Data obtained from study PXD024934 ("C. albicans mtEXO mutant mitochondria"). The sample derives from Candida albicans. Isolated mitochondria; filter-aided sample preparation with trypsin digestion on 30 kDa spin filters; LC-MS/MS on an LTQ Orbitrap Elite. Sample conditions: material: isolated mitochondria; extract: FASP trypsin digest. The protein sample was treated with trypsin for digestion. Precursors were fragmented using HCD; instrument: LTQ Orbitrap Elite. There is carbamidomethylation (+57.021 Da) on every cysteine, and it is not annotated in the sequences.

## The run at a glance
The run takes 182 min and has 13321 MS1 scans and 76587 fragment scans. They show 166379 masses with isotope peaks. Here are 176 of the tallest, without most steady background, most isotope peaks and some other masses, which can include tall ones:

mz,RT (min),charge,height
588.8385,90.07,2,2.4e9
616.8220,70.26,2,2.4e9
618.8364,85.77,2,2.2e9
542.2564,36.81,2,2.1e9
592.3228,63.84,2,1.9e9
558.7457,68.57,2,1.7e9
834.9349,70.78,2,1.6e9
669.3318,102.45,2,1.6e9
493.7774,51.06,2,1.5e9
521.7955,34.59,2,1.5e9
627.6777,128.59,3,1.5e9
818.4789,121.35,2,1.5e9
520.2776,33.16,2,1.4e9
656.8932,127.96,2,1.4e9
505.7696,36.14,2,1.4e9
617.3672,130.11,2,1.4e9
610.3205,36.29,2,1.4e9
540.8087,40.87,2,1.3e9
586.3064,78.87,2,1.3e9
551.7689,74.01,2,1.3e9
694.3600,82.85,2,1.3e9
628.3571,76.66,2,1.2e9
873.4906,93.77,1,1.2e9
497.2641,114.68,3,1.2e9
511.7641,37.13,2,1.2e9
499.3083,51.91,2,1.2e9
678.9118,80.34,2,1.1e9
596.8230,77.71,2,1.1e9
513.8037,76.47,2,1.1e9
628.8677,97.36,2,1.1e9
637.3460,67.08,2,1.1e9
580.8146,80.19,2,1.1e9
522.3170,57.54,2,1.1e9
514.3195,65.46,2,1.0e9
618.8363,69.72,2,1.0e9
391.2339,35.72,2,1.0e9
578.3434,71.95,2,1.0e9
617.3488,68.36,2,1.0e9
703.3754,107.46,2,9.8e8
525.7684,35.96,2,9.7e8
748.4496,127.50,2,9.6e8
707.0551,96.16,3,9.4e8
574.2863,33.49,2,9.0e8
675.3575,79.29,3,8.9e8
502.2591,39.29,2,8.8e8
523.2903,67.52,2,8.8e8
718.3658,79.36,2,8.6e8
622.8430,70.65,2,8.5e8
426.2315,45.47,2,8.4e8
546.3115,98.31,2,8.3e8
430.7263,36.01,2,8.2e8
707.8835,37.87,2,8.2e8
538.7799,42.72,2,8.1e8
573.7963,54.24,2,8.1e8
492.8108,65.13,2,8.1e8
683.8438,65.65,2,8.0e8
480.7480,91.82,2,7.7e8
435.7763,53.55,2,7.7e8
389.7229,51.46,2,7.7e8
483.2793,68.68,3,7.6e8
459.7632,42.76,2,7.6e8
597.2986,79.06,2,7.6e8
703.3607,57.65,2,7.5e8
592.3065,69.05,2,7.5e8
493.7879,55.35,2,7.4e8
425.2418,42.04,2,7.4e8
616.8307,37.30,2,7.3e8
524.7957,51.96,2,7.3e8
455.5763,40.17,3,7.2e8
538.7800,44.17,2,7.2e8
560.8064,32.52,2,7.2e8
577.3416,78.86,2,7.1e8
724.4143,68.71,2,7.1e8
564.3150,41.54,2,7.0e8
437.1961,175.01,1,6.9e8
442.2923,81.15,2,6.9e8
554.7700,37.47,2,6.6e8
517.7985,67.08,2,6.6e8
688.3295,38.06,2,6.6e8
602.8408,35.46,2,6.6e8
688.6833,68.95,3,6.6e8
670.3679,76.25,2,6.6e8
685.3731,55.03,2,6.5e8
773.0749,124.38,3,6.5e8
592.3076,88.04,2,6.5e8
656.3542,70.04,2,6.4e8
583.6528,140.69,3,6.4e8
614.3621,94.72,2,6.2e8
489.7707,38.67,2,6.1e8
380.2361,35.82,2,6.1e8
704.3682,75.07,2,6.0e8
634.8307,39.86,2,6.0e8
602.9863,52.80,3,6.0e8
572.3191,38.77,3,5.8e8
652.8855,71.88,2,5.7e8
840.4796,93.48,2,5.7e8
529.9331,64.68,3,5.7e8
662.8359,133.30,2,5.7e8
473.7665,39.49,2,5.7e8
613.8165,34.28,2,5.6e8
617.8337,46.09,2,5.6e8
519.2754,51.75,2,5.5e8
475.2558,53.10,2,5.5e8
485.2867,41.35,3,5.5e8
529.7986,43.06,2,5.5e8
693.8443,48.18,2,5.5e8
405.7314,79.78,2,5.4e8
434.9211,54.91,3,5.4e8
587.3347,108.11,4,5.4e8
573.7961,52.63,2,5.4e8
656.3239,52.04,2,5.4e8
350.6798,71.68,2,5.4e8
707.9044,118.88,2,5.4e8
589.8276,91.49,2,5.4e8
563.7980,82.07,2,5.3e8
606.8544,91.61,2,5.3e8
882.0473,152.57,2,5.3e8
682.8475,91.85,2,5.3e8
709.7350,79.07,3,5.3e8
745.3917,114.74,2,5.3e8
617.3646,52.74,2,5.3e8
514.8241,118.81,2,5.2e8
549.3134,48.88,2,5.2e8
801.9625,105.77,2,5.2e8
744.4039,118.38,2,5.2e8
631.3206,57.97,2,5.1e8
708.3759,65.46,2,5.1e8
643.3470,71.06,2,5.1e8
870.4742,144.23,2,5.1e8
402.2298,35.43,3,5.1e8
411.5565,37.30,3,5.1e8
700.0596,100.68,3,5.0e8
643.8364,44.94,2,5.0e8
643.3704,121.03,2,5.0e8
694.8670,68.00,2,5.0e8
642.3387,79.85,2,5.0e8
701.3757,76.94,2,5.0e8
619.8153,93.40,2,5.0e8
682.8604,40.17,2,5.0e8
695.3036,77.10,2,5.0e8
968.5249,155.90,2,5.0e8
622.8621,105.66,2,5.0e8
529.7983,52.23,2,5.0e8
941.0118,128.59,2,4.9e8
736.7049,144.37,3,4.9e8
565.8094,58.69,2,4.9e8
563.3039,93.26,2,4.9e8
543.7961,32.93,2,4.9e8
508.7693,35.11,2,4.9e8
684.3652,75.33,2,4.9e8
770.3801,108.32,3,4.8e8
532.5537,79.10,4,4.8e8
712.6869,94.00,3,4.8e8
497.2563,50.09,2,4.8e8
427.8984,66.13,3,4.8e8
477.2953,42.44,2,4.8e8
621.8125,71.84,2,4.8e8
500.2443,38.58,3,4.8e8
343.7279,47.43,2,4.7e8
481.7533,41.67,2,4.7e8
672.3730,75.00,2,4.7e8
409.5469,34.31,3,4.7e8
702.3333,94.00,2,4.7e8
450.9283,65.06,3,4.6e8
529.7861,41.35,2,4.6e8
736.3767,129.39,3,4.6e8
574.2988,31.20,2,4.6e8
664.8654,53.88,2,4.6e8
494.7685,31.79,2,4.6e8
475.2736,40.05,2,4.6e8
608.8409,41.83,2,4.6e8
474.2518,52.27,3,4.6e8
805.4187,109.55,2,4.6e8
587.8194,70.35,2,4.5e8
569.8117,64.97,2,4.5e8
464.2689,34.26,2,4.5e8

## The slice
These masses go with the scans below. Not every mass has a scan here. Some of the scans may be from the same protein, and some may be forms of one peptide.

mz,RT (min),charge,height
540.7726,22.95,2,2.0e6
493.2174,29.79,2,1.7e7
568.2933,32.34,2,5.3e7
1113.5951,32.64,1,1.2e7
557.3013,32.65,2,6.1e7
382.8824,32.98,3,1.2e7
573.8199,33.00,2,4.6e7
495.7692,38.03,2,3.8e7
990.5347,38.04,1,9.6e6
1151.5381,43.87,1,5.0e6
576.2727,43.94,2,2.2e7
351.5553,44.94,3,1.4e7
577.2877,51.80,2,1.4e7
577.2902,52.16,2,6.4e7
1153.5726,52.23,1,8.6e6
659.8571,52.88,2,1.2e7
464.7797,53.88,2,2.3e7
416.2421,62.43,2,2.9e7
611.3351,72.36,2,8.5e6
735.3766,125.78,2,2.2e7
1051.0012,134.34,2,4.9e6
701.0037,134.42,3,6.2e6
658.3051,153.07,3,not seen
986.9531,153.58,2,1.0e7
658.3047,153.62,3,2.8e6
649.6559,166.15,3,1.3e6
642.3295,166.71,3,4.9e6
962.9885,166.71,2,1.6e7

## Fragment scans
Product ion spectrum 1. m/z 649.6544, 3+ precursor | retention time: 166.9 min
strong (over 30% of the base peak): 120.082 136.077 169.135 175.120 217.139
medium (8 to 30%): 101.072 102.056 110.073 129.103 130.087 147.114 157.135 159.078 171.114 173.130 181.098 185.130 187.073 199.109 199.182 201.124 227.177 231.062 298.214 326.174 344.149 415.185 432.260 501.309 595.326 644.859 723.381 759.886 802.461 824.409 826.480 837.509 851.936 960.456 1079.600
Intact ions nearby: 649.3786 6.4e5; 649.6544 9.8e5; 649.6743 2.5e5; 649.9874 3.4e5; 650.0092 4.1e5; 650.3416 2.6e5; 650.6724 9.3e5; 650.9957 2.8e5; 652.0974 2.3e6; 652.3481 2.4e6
Rank 1: DALEDDGLLFLQYSGLR, carrying a sodium ion in place of a proton (+21.982 Da) at an undetermined site [tentative, 40%]; else something else [tentative, 60%]
Source protein: Sphingolipid C9-methyltransferase (MTS1, Q5APD4), if the peptide is right
Peak labels: 175.120 = y1, 432.260 = y4, 595.326 = y5, 723.381 = y6, 759.886 = y13^2, 824.409 = y14^2, 187.073 = b2, 1079.600 = y9-17, 159.078 = a2, 101.072 = imm Q, 102.056 = imm E, 120.082 = imm F, 136.077 = imm Y

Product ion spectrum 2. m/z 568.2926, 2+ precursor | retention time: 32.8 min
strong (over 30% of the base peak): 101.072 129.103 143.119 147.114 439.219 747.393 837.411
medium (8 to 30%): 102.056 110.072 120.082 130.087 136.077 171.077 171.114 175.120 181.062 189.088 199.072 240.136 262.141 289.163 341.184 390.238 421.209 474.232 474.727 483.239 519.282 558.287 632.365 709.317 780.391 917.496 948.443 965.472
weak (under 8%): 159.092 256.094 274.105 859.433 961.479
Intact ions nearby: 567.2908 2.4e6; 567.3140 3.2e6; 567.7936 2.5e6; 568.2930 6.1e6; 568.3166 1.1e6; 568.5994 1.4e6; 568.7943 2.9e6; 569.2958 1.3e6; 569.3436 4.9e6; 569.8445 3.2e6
Rank 1: GLQGPVQEGTK plus a sodium ion in place of a proton (+21.982 Da), site not determined [tentative, 40%]; else something else [tentative, 60%]
Source protein: Sphingolipid C9-methyltransferase (MTS1, Q5APD4), if the peptide is right
Peak labels: 147.114 = y1, 780.391 = y7, 837.411 = y8, 965.472 = y9, 483.239 = y9^2, 171.114 = b2, 129.103 = y1-18, 130.087 = y1-17, 948.443 = y9-17, 474.232 = y9-18^2, 474.727 = y9-17^2, 143.119 = a2, 101.072 = imm Q

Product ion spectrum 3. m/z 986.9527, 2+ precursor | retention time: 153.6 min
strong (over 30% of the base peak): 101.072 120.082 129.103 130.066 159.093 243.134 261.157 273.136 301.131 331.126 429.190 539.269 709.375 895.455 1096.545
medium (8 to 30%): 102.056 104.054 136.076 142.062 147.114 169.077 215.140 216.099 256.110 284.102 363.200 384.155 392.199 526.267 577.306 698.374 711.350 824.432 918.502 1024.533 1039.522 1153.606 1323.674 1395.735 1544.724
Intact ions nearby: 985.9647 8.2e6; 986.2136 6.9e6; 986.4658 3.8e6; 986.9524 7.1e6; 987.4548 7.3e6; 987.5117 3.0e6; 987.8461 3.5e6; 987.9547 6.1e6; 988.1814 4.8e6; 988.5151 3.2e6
Rank 1: NWQYEDLEWGLFMNK [confident, 99%]
Source protein: Sphingolipid C9-methyltransferase (MTS1, Q5APD4)
Peak labels: 147.114 = y1, 261.157 = y2, 392.199 = y3, 539.269 = y4, 709.375 = y6, 895.455 = y7, 1544.724 = y12, 301.131 = b2, 429.190 = b3, 129.103 = y1-18, 284.102 = b2-17, 273.136 = a2, 215.140 = internal-LE-28, 243.134 = internal-LE, 101.072 = imm Q, 102.056 = imm E, 104.054 = imm M, 120.082 = imm F, 136.076 = imm Y, 159.093 = imm W

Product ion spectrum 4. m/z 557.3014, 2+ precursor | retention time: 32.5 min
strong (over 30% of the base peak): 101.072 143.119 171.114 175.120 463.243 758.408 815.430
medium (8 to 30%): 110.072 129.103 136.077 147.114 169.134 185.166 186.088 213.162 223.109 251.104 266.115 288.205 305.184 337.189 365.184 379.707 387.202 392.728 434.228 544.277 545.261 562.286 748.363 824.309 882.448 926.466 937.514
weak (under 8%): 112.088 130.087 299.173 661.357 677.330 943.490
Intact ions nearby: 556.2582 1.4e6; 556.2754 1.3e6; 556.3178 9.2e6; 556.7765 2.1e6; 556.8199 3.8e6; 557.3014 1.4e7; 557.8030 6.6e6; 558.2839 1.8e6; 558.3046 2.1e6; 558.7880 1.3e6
Rank 1: GLQGPVQEGTK [confident, 99%]
Source protein: Sphingolipid C9-methyltransferase (MTS1, Q5APD4)
Peak labels: 147.114 = y1, 305.184 = y3, 434.228 = y4, 562.286 = y5, 661.357 = y6, 758.408 = y7, 379.707 = y7^2, 815.430 = y8, 943.490 = y9, 171.114 = b2, 299.173 = b3, 129.103 = y1-18, 130.087 = y1-17, 544.277 = y5-18, 545.261 = y5-17, 926.466 = y9-17, 463.243 = y9-18^2, 143.119 = a2, 186.088 = internal-QG, 101.072 = imm Q

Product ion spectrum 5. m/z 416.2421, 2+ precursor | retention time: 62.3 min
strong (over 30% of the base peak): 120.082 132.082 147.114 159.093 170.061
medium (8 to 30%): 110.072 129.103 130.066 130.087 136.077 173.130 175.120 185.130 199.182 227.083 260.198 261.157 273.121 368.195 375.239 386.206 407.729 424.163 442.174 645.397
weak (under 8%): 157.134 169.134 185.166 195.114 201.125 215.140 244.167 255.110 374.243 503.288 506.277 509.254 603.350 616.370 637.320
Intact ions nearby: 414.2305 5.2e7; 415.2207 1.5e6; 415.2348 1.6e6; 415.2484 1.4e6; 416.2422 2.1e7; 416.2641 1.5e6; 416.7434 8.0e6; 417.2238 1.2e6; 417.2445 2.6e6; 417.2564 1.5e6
Rank 1: WGNTLLK [tentative, 60%]; else something else [tentative, 40%]
Source protein: Sphingolipid C9-methyltransferase (MTS1, Q5APD4), if the peptide is right
Peak labels: 147.114 = y1, 260.198 = y2, 645.397 = y6, 129.103 = y1-18, 130.087 = y1-17, 442.174 = b4-17, 407.729 = prec-17^2, 255.110 = internal-GNT-18, 273.121 = internal-GNT, 386.206 = internal-GNTL, 159.093 = imm W

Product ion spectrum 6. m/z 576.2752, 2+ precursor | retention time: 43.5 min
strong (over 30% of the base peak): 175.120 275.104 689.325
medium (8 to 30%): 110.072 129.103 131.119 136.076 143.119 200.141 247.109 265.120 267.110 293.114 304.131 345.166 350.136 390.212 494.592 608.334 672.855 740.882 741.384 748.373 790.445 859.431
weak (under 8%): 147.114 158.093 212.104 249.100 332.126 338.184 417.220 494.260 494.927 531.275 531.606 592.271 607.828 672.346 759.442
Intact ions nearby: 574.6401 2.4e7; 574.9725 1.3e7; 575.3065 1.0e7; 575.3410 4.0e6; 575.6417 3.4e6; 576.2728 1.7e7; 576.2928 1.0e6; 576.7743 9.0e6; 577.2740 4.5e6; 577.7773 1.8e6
Rank 1: EYGIPSDQSR [confident, 99%]
Source protein: Sphingolipid C9-methyltransferase (MTS1, Q5APD4)
Peak labels: 175.120 = y1, 390.212 = y3, 592.271 = y5, 689.325 = y6, 345.166 = y6^2, 859.431 = y8, 293.114 = b2, 350.136 = b3, 158.093 = y1-17, 275.104 = b2-18, 332.126 = b3-18, 265.120 = a2, 136.076 = imm Y

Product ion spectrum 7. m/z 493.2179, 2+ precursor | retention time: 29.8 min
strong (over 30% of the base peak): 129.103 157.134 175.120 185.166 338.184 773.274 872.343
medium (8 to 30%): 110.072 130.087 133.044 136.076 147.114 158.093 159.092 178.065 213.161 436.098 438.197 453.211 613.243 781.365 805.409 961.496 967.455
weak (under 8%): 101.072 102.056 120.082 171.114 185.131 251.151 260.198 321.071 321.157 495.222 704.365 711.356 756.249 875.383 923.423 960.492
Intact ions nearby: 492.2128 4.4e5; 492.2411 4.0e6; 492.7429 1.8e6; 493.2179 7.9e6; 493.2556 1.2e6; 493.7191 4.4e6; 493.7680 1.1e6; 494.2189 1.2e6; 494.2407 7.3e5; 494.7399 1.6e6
Rank 1: IVCCDYR [confident, 99%]
Source protein: Sphingolipid C9-methyltransferase (MTS1, Q5APD4)
Peak labels: 175.120 = y1, 338.184 = y2, 453.211 = y3, 613.243 = y4, 773.274 = y5, 872.343 = y6, 213.161 = b2, 158.093 = y1-17, 321.157 = y2-17, 756.249 = y5-17, 185.166 = a2, 321.071 = internal-CC, 436.098 = internal-CCD, 133.044 = imm C(cam), 136.076 = imm Y

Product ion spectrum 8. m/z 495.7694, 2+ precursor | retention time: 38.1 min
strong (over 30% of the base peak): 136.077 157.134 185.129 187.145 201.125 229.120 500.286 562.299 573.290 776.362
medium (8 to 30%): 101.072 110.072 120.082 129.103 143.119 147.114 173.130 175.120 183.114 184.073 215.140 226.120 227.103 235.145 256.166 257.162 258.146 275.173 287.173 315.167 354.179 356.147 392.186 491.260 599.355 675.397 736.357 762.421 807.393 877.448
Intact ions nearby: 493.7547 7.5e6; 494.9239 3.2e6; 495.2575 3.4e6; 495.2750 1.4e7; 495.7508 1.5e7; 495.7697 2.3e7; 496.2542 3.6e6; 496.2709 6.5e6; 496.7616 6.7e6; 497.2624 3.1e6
Rank 1: IDYVPQQK [confident, 99%]
Source protein: Sphingolipid C9-methyltransferase (MTS1, Q5APD4)
Peak labels: 147.114 = y1, 275.173 = y2, 500.286 = y4, 599.355 = y5, 762.421 = y6, 877.448 = y7, 229.120 = b2, 392.186 = b3, 129.103 = y1-18, 257.162 = y2-18, 258.146 = y2-17, 201.125 = a2, 354.179 = internal-PQQ, 101.072 = imm Q, 136.077 = imm Y

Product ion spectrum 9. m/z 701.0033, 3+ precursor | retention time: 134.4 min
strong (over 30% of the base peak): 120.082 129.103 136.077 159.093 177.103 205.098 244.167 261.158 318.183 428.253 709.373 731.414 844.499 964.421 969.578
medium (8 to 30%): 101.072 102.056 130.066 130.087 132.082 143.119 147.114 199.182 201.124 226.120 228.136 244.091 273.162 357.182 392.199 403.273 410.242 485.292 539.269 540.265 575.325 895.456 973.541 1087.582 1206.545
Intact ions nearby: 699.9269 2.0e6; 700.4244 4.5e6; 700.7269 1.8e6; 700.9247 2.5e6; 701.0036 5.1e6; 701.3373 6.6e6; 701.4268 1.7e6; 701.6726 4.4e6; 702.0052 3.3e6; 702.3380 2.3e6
Relative to scan 3, this peptide measures about 128.10 Da heavier. Shared peaks include scan 3's y1, y2, y3, y4, y6 and y7.
Rank 1: KNWQYEDLEWGLFMNK [fairly confident, 90%]
Source protein: Sphingolipid C9-methyltransferase (MTS1, Q5APD4)
Peak labels: 147.114 = y1, 261.158 = y2, 392.199 = y3, 539.269 = y4, 709.373 = y6, 895.456 = y7, 964.421 = b7, 1206.545 = b9, 129.103 = y1-18, 130.087 = y1-17, 226.120 = b2-17, 540.265 = b4-17, 318.183 = internal-GLF, 101.072 = imm Q, 102.056 = imm E, 120.082 = imm F, 136.077 = imm Y, 159.093 = imm W

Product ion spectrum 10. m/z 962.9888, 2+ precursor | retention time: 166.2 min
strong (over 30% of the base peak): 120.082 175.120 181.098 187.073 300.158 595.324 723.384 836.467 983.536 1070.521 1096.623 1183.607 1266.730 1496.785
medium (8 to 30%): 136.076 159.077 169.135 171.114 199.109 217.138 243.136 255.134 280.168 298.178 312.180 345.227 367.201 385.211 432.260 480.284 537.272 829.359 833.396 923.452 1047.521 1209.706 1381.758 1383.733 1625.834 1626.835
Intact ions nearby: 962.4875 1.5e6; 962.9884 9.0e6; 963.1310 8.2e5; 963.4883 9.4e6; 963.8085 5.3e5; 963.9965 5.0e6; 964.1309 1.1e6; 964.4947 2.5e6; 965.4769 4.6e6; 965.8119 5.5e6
Rank 1: DALEDDGLLFLQYSGLR [confident, 99%]
Source protein: Sphingolipid C9-methyltransferase (MTS1, Q5APD4)
Peak labels: 175.120 = y1, 345.227 = y3, 432.260 = y4, 595.324 = y5, 723.384 = y6, 836.467 = y7, 983.536 = y8, 1096.623 = y9, 1209.706 = y10, 1266.730 = y11, 1381.758 = y12, 1496.785 = y13, 1625.834 = y14, 187.073 = b2, 300.158 = b3, 829.359 = b8, 159.077 = a2, 171.114 = internal-GL, 243.136 = internal-LE, 120.082 = imm F, 136.076 = imm Y, 1626.835 = y14 13C

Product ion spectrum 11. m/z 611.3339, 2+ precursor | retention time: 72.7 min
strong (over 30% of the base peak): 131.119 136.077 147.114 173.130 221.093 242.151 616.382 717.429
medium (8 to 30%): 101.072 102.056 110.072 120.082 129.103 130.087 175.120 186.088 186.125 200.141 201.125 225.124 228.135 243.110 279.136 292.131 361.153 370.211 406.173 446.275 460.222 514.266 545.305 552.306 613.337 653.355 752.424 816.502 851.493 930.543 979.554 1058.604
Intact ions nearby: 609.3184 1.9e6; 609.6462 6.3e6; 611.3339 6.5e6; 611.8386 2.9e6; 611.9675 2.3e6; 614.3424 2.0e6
Rank 1: YGANVTGITLGR [confident, 99%]
Source protein: Sphingolipid C9-methyltransferase (MTS1, Q5APD4)
Peak labels: 175.120 = y1, 446.275 = y4, 616.382 = y6, 717.429 = y7, 816.502 = y8, 930.543 = y9, 1058.604 = y11, 221.093 = b2, 292.131 = b3, 406.173 = b4, 173.130 = internal-VT-28, 186.088 = internal-AN, 201.125 = internal-VT, 243.110 = internal-GAN, 136.077 = imm Y
Likely interfering peptide: LQQVVTYLEK/2 at m/z 610.85, with 147.114 = y1, 242.151 = b2, 370.211 = b3, 552.306 = y4, 653.355 = y5, 752.424 = y6, 851.493 = y7, 979.554 = y8

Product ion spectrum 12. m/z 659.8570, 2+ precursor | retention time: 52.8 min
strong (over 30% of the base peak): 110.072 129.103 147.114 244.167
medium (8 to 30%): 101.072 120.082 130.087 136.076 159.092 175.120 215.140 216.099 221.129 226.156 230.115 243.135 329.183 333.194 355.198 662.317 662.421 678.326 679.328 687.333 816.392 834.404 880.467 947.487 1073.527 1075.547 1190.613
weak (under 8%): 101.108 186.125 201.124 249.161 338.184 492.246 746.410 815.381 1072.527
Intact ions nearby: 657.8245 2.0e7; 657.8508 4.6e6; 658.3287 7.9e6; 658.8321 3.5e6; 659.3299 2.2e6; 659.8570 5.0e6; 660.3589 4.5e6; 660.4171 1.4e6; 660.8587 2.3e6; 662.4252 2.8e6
Rank 1: KGVETGDFLQPK [confident, 99%]
Source protein: Histone H1 (HHO1, A0A1D8PR93)
Peak labels: 147.114 = y1, 244.167 = y2, 1190.613 = y11, 186.125 = b2, 687.333 = b7, 834.404 = b8, 947.487 = b9, 1075.547 = b10, 129.103 = y1-18, 130.087 = y1-17, 226.156 = y2-18, 355.198 = y3-17, 816.392 = b8-18, 101.108 = a1, 101.072 = imm Q, 120.082 = imm F

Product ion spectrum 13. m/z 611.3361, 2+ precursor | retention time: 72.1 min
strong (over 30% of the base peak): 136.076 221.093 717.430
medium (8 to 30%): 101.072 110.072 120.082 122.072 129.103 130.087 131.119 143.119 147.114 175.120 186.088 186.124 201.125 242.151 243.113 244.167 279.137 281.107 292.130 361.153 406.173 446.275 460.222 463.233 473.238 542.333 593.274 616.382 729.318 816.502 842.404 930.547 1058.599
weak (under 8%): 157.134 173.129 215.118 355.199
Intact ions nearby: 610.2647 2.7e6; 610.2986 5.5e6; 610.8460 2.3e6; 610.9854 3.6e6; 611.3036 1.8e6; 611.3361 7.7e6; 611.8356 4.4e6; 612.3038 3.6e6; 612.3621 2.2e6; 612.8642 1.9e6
Same precursor as scan 11. The peaks in common include scan 11's b4, y1, y4, y6, y7, y8, y9 and y11.
Rank 1: YGANVTGITLGR [confident, 99%]
Source protein: Sphingolipid C9-methyltransferase (MTS1, Q5APD4)
Peak labels: 175.120 = y1, 446.275 = y4, 616.382 = y6, 717.430 = y7, 816.502 = y8, 930.547 = y9, 1058.599 = y11, 221.093 = b2, 292.130 = b3, 406.173 = b4, 215.118 = y2-17, 542.333 = y5-17, 173.129 = internal-VT-28, 186.088 = internal-AN, 201.125 = internal-VT, 136.076 = imm Y

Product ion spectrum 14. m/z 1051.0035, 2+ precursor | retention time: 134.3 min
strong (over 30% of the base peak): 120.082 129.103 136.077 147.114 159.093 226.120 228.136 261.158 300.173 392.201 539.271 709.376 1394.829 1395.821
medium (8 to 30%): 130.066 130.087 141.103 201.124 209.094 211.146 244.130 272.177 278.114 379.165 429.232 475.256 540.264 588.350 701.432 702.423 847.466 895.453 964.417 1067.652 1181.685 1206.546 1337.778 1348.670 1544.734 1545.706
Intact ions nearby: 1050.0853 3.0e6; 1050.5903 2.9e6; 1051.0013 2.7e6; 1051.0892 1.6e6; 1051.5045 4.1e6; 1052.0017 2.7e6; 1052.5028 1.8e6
Same neutral mass as scan 9, at another charge and at about the same time. Recurring here: scan 9's b7, b9, y1, y2, y3, y4, y6 and y7.
Rank 1: KNWQYEDLEWGLFMNK [confident, 99%]
Source protein: Sphingolipid C9-methyltransferase (MTS1, Q5APD4)
Peak labels: 147.114 = y1, 261.158 = y2, 392.201 = y3, 539.271 = y4, 709.376 = y6, 895.453 = y7, 1544.734 = y12, 429.232 = b3, 964.417 = b7, 1206.546 = b9, 129.103 = y1-18, 130.087 = y1-17, 244.130 = y2-17, 226.120 = b2-17, 540.264 = b4-17, 1545.706 = b12-17, 120.082 = imm F, 136.077 = imm Y, 159.093 = imm W

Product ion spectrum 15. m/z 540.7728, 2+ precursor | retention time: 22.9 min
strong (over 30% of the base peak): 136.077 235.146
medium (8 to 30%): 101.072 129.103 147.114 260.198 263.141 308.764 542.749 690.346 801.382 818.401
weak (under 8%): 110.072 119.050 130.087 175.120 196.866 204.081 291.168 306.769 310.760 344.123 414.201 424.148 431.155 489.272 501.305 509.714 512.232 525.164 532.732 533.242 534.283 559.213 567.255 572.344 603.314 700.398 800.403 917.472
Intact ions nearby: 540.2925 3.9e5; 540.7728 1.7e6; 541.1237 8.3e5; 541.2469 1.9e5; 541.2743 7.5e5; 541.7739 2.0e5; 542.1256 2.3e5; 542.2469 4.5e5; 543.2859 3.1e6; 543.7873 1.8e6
Rank 1: YVQSNNDIK [confident, 99%]
Source protein: Histone H1 (HHO1, A0A1D8PR93)
Peak labels: 147.114 = y1, 260.198 = y2, 489.272 = y4, 603.314 = y5, 690.346 = y6, 818.401 = y7, 917.472 = y8, 263.141 = b2, 129.103 = y1-18, 130.087 = y1-17, 800.403 = y7-18, 801.382 = y7-17, 235.146 = a2, 344.123 = internal-NND, 431.155 = internal-SNND, 101.072 = imm Q, 136.077 = imm Y

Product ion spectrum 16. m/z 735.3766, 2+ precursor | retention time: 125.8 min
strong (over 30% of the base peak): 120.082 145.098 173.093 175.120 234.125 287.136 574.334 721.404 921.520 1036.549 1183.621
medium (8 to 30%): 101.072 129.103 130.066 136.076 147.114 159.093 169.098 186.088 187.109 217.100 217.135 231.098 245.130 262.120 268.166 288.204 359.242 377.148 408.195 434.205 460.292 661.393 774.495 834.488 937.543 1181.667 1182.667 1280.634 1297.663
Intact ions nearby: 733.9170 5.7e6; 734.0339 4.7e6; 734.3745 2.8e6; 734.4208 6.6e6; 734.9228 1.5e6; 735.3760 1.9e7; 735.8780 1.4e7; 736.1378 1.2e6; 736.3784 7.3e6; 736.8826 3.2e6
Rank 1: TANFDSLFNTALR [confident, 99%]
Source protein: Histone H1 (HHO1, A0A1D8PR93)
Peak labels: 175.120 = y1, 288.204 = y2, 359.242 = y3, 460.292 = y4, 574.334 = y5, 721.404 = y6, 834.488 = y7, 921.520 = y8, 1036.549 = y9, 1183.621 = y10, 1297.663 = y11, 173.093 = b2, 287.136 = b3, 434.205 = b4, 1280.634 = y11-17, 145.098 = a2, 186.088 = internal-AN, 234.125 = internal-NF-28, 262.120 = internal-NF, 377.148 = internal-NFD, 120.082 = imm F

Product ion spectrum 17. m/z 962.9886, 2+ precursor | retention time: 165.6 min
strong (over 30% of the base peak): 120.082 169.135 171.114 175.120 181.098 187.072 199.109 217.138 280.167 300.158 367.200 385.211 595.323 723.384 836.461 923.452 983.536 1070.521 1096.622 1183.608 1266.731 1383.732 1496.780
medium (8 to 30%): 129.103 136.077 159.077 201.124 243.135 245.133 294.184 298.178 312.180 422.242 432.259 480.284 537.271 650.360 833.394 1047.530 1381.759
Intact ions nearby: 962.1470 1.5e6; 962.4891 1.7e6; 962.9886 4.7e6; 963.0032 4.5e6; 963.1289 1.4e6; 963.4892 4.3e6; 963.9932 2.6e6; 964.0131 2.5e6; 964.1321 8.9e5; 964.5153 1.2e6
The same precursor as scan 10. Shared peaks include scan 10's y5, y6, y7, y8, y9, y11, y12 and y13.
Rank 1: DALEDDGLLFLQYSGLR [confident, 99%]
Source protein: Sphingolipid C9-methyltransferase (MTS1, Q5APD4)
Peak labels: 175.120 = y1, 432.259 = y4, 595.323 = y5, 723.384 = y6, 836.461 = y7, 983.536 = y8, 1096.622 = y9, 1266.731 = y11, 1381.759 = y12, 1496.780 = y13, 187.072 = b2, 300.158 = b3, 159.077 = a2, 171.114 = internal-GL, 243.135 = internal-LE, 120.082 = imm F, 136.077 = imm Y

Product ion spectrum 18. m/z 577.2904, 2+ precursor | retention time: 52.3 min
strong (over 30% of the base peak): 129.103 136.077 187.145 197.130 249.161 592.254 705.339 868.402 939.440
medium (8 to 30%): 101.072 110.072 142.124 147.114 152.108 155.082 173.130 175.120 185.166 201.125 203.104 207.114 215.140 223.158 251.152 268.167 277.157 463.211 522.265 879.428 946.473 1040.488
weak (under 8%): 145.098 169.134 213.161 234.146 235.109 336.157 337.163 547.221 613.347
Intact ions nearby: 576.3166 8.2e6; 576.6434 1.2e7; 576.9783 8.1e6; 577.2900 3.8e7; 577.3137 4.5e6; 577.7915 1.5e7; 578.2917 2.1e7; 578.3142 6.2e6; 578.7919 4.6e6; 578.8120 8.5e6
Rank 1: LTAYLEQCR [confident, 99%]
Source protein: Sphingolipid C9-methyltransferase (MTS1, Q5APD4)
Peak labels: 175.120 = y1, 463.211 = y3, 592.254 = y4, 705.339 = y5, 868.402 = y6, 939.440 = y7, 1040.488 = y8, 215.140 = b2, 197.130 = b2-18, 268.167 = b3-18, 187.145 = a2, 207.114 = internal-AY-28, 235.109 = internal-AY, 249.161 = internal-YL-28, 277.157 = internal-YL, 336.157 = internal-TAY, 101.072 = imm Q, 136.077 = imm Y

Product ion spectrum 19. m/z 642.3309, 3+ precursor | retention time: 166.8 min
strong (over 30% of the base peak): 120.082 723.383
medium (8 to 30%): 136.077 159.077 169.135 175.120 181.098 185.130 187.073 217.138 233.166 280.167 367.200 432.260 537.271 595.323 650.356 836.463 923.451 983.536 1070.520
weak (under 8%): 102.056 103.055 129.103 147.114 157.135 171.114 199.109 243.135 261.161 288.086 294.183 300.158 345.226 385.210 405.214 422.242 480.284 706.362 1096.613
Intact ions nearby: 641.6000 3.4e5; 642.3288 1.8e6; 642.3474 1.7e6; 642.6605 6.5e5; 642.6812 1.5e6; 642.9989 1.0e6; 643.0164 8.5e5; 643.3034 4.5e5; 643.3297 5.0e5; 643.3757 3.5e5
The same neutral mass as scan 10, at another charge. The peaks in common include that scan's y1, y3, y4, y5, y6, y7, y8 and y9.
Rank 1: DALEDDGLLFLQYSGLR [confident, 99%]
Source protein: Sphingolipid C9-methyltransferase (MTS1, Q5APD4)
Peak labels: 175.120 = y1, 345.226 = y3, 432.260 = y4, 595.323 = y5, 723.383 = y6, 836.463 = y7, 983.536 = y8, 1096.613 = y9, 187.073 = b2, 300.158 = b3, 706.362 = y6-17, 159.077 = a2, 157.135 = internal-AL-28, 171.114 = internal-GL, 185.130 = internal-AL, 233.166 = internal-LF-28, 243.135 = internal-LE, 261.161 = internal-LF, 288.086 = internal-DDG, 405.214 = internal-LQY, 102.056 = imm E, 120.082 = imm F, 136.077 = imm Y
Likely interfering peptide: IMPTVSILFSGEIDQFK/3 at m/z 642.35, with 147.114 = y1, 294.183 = y2, 422.242 = y3, 537.271 = y4, 650.356 = y5, 923.451 = y8, 1070.520 = y9

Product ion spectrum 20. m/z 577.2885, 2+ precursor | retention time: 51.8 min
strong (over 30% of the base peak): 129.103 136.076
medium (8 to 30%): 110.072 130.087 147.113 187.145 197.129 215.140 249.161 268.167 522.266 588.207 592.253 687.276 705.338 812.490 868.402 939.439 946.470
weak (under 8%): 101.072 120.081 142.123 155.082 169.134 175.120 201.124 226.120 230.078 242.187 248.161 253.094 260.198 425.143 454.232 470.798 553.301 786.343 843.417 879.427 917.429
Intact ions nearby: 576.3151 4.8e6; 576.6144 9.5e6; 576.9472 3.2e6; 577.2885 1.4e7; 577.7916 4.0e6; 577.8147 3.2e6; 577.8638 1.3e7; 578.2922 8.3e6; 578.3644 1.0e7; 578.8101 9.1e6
The same precursor as scan 18. Shared peaks include that scan's b2, y1, y4, y5, y6 and y7.
Rank 1: LTAYLEQCR [confident, 99%]
Source protein: Sphingolipid C9-methyltransferase (MTS1, Q5APD4)
Peak labels: 175.120 = y1, 592.253 = y4, 705.338 = y5, 868.402 = y6, 939.439 = y7, 215.140 = b2, 197.129 = b2-18, 268.167 = b3-18, 187.145 = a2, 101.072 = imm Q, 136.076 = imm Y

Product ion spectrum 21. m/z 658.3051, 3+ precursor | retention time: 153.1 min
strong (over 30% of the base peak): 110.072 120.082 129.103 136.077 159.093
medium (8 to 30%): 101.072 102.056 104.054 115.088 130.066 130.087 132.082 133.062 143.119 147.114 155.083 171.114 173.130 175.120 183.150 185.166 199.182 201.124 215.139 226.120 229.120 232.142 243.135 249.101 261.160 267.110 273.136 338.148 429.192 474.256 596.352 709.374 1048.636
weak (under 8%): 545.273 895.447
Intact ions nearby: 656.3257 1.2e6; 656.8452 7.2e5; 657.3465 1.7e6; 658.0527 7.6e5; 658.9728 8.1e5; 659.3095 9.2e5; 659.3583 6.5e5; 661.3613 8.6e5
Same neutral mass as scan 3, at another charge and at about the same time. The peaks in common include scan 3's b3, y1, y2, y6 and y7.
Rank 1: NWQYEDLEWGLFMNK [fairly confident, 90%]
Source protein: Sphingolipid C9-methyltransferase (MTS1, Q5APD4)
Peak labels: 147.114 = y1, 261.160 = y2, 709.374 = y6, 895.447 = y7, 429.192 = b3, 129.103 = y1-18, 130.087 = y1-17, 273.136 = a2, 143.119 = internal-GL-28, 171.114 = internal-GL, 201.124 = internal-DL-28, 215.139 = internal-LE-28, 229.120 = internal-DL, 243.135 = internal-LE, 101.072 = imm Q, 102.056 = imm E, 104.054 = imm M, 120.082 = imm F, 136.077 = imm Y, 159.093 = imm W

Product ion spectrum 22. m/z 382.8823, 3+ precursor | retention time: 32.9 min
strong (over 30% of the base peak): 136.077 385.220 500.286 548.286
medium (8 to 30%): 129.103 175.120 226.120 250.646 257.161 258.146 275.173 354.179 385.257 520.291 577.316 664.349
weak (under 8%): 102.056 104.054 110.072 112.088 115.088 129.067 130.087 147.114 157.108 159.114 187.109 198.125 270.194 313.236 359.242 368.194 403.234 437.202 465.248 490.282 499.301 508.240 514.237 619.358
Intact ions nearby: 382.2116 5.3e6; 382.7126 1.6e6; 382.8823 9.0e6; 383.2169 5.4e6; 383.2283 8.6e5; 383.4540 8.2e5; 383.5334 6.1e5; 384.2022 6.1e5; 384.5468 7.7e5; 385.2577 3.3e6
Compared with scan 8, the neutral mass is about 156.10 Da heavier. The peaks in common include that scan's y1, y2 and y4. Moved by the same mass: that scan's b2 to 385.220 (b3 here), b3 to 548.286 (b4 here).
Rank 1: RIDYVPQQK [confident, 99%]
Source protein: Sphingolipid C9-methyltransferase (MTS1, Q5APD4)
Peak labels: 147.114 = y1, 275.173 = y2, 403.234 = y3, 500.286 = y4, 250.646 = y4^2, 270.194 = b2, 385.220 = b3, 548.286 = b4, 129.103 = y1-18, 130.087 = y1-17, 257.161 = y2-18, 258.146 = y2-17, 368.194 = b3-17, 520.291 = a4, 198.125 = internal-PQ-28, 226.120 = internal-PQ, 354.179 = internal-PQQ, 112.088 = imm R-17, 136.077 = imm Y

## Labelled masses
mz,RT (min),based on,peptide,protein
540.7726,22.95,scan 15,YVQSNNDIK,HHO1
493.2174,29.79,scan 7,IVCCDYR,MTS1
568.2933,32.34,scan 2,GLQGPVQEGTK with a sodium ion in place of a proton (+21.982 Da) (unlocalised) (only a guess),"MTS1, if the peptide is right"
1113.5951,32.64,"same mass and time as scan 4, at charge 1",GLQGPVQEGTK,MTS1
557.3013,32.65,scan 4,GLQGPVQEGTK,MTS1
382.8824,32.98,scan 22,RIDYVPQQK,MTS1
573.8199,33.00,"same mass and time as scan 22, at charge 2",RIDYVPQQK,MTS1
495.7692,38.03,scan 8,IDYVPQQK,MTS1
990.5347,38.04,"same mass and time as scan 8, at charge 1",IDYVPQQK,MTS1
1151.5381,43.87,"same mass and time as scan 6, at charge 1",EYGIPSDQSR,MTS1
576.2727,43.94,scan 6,EYGIPSDQSR,MTS1
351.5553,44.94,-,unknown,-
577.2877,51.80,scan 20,LTAYLEQCR,MTS1
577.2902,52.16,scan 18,LTAYLEQCR,MTS1
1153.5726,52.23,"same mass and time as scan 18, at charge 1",LTAYLEQCR,MTS1
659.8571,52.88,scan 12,KGVETGDFLQPK,HHO1
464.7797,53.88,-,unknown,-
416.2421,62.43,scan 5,WGNTLLK (uncertain),"MTS1, if the peptide is right"
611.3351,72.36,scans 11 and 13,YGANVTGITLGR,MTS1
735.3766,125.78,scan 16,TANFDSLFNTALR,HHO1
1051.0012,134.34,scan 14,KNWQYEDLEWGLFMNK,MTS1
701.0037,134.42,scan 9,KNWQYEDLEWGLFMNK,MTS1
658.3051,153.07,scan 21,NWQYEDLEWGLFMNK,MTS1
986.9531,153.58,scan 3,NWQYEDLEWGLFMNK,MTS1
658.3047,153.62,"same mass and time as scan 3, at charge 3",NWQYEDLEWGLFMNK,MTS1
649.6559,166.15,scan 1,DALEDDGLLFLQYSGLR + a sodium ion in place of a proton (+21.982 Da) (site open) (only a guess),"MTS1, if the peptide is right"
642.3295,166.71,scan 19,DALEDDGLLFLQYSGLR,MTS1
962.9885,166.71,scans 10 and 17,DALEDDGLLFLQYSGLR,MTS1

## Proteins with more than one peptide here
- Scans 3, 4, 6, 7, 8, 9, 10, 11, 13, 14, 17, 18, 19, 20, 21 and 22: 10 peptides of Sphingolipid C9-methyltransferase (MTS1, Q5APD4). These scans cover residues 277-288, 300-316, 345-386 and 484-503 of its 513 residues. Scans 1, 2 and 5 may belong here too.
- Scans 12, 15 and 16: 3 peptides of Histone H1 (HHO1, A0A1D8PR93). These scans cover residues 48-81 of its 180 residues.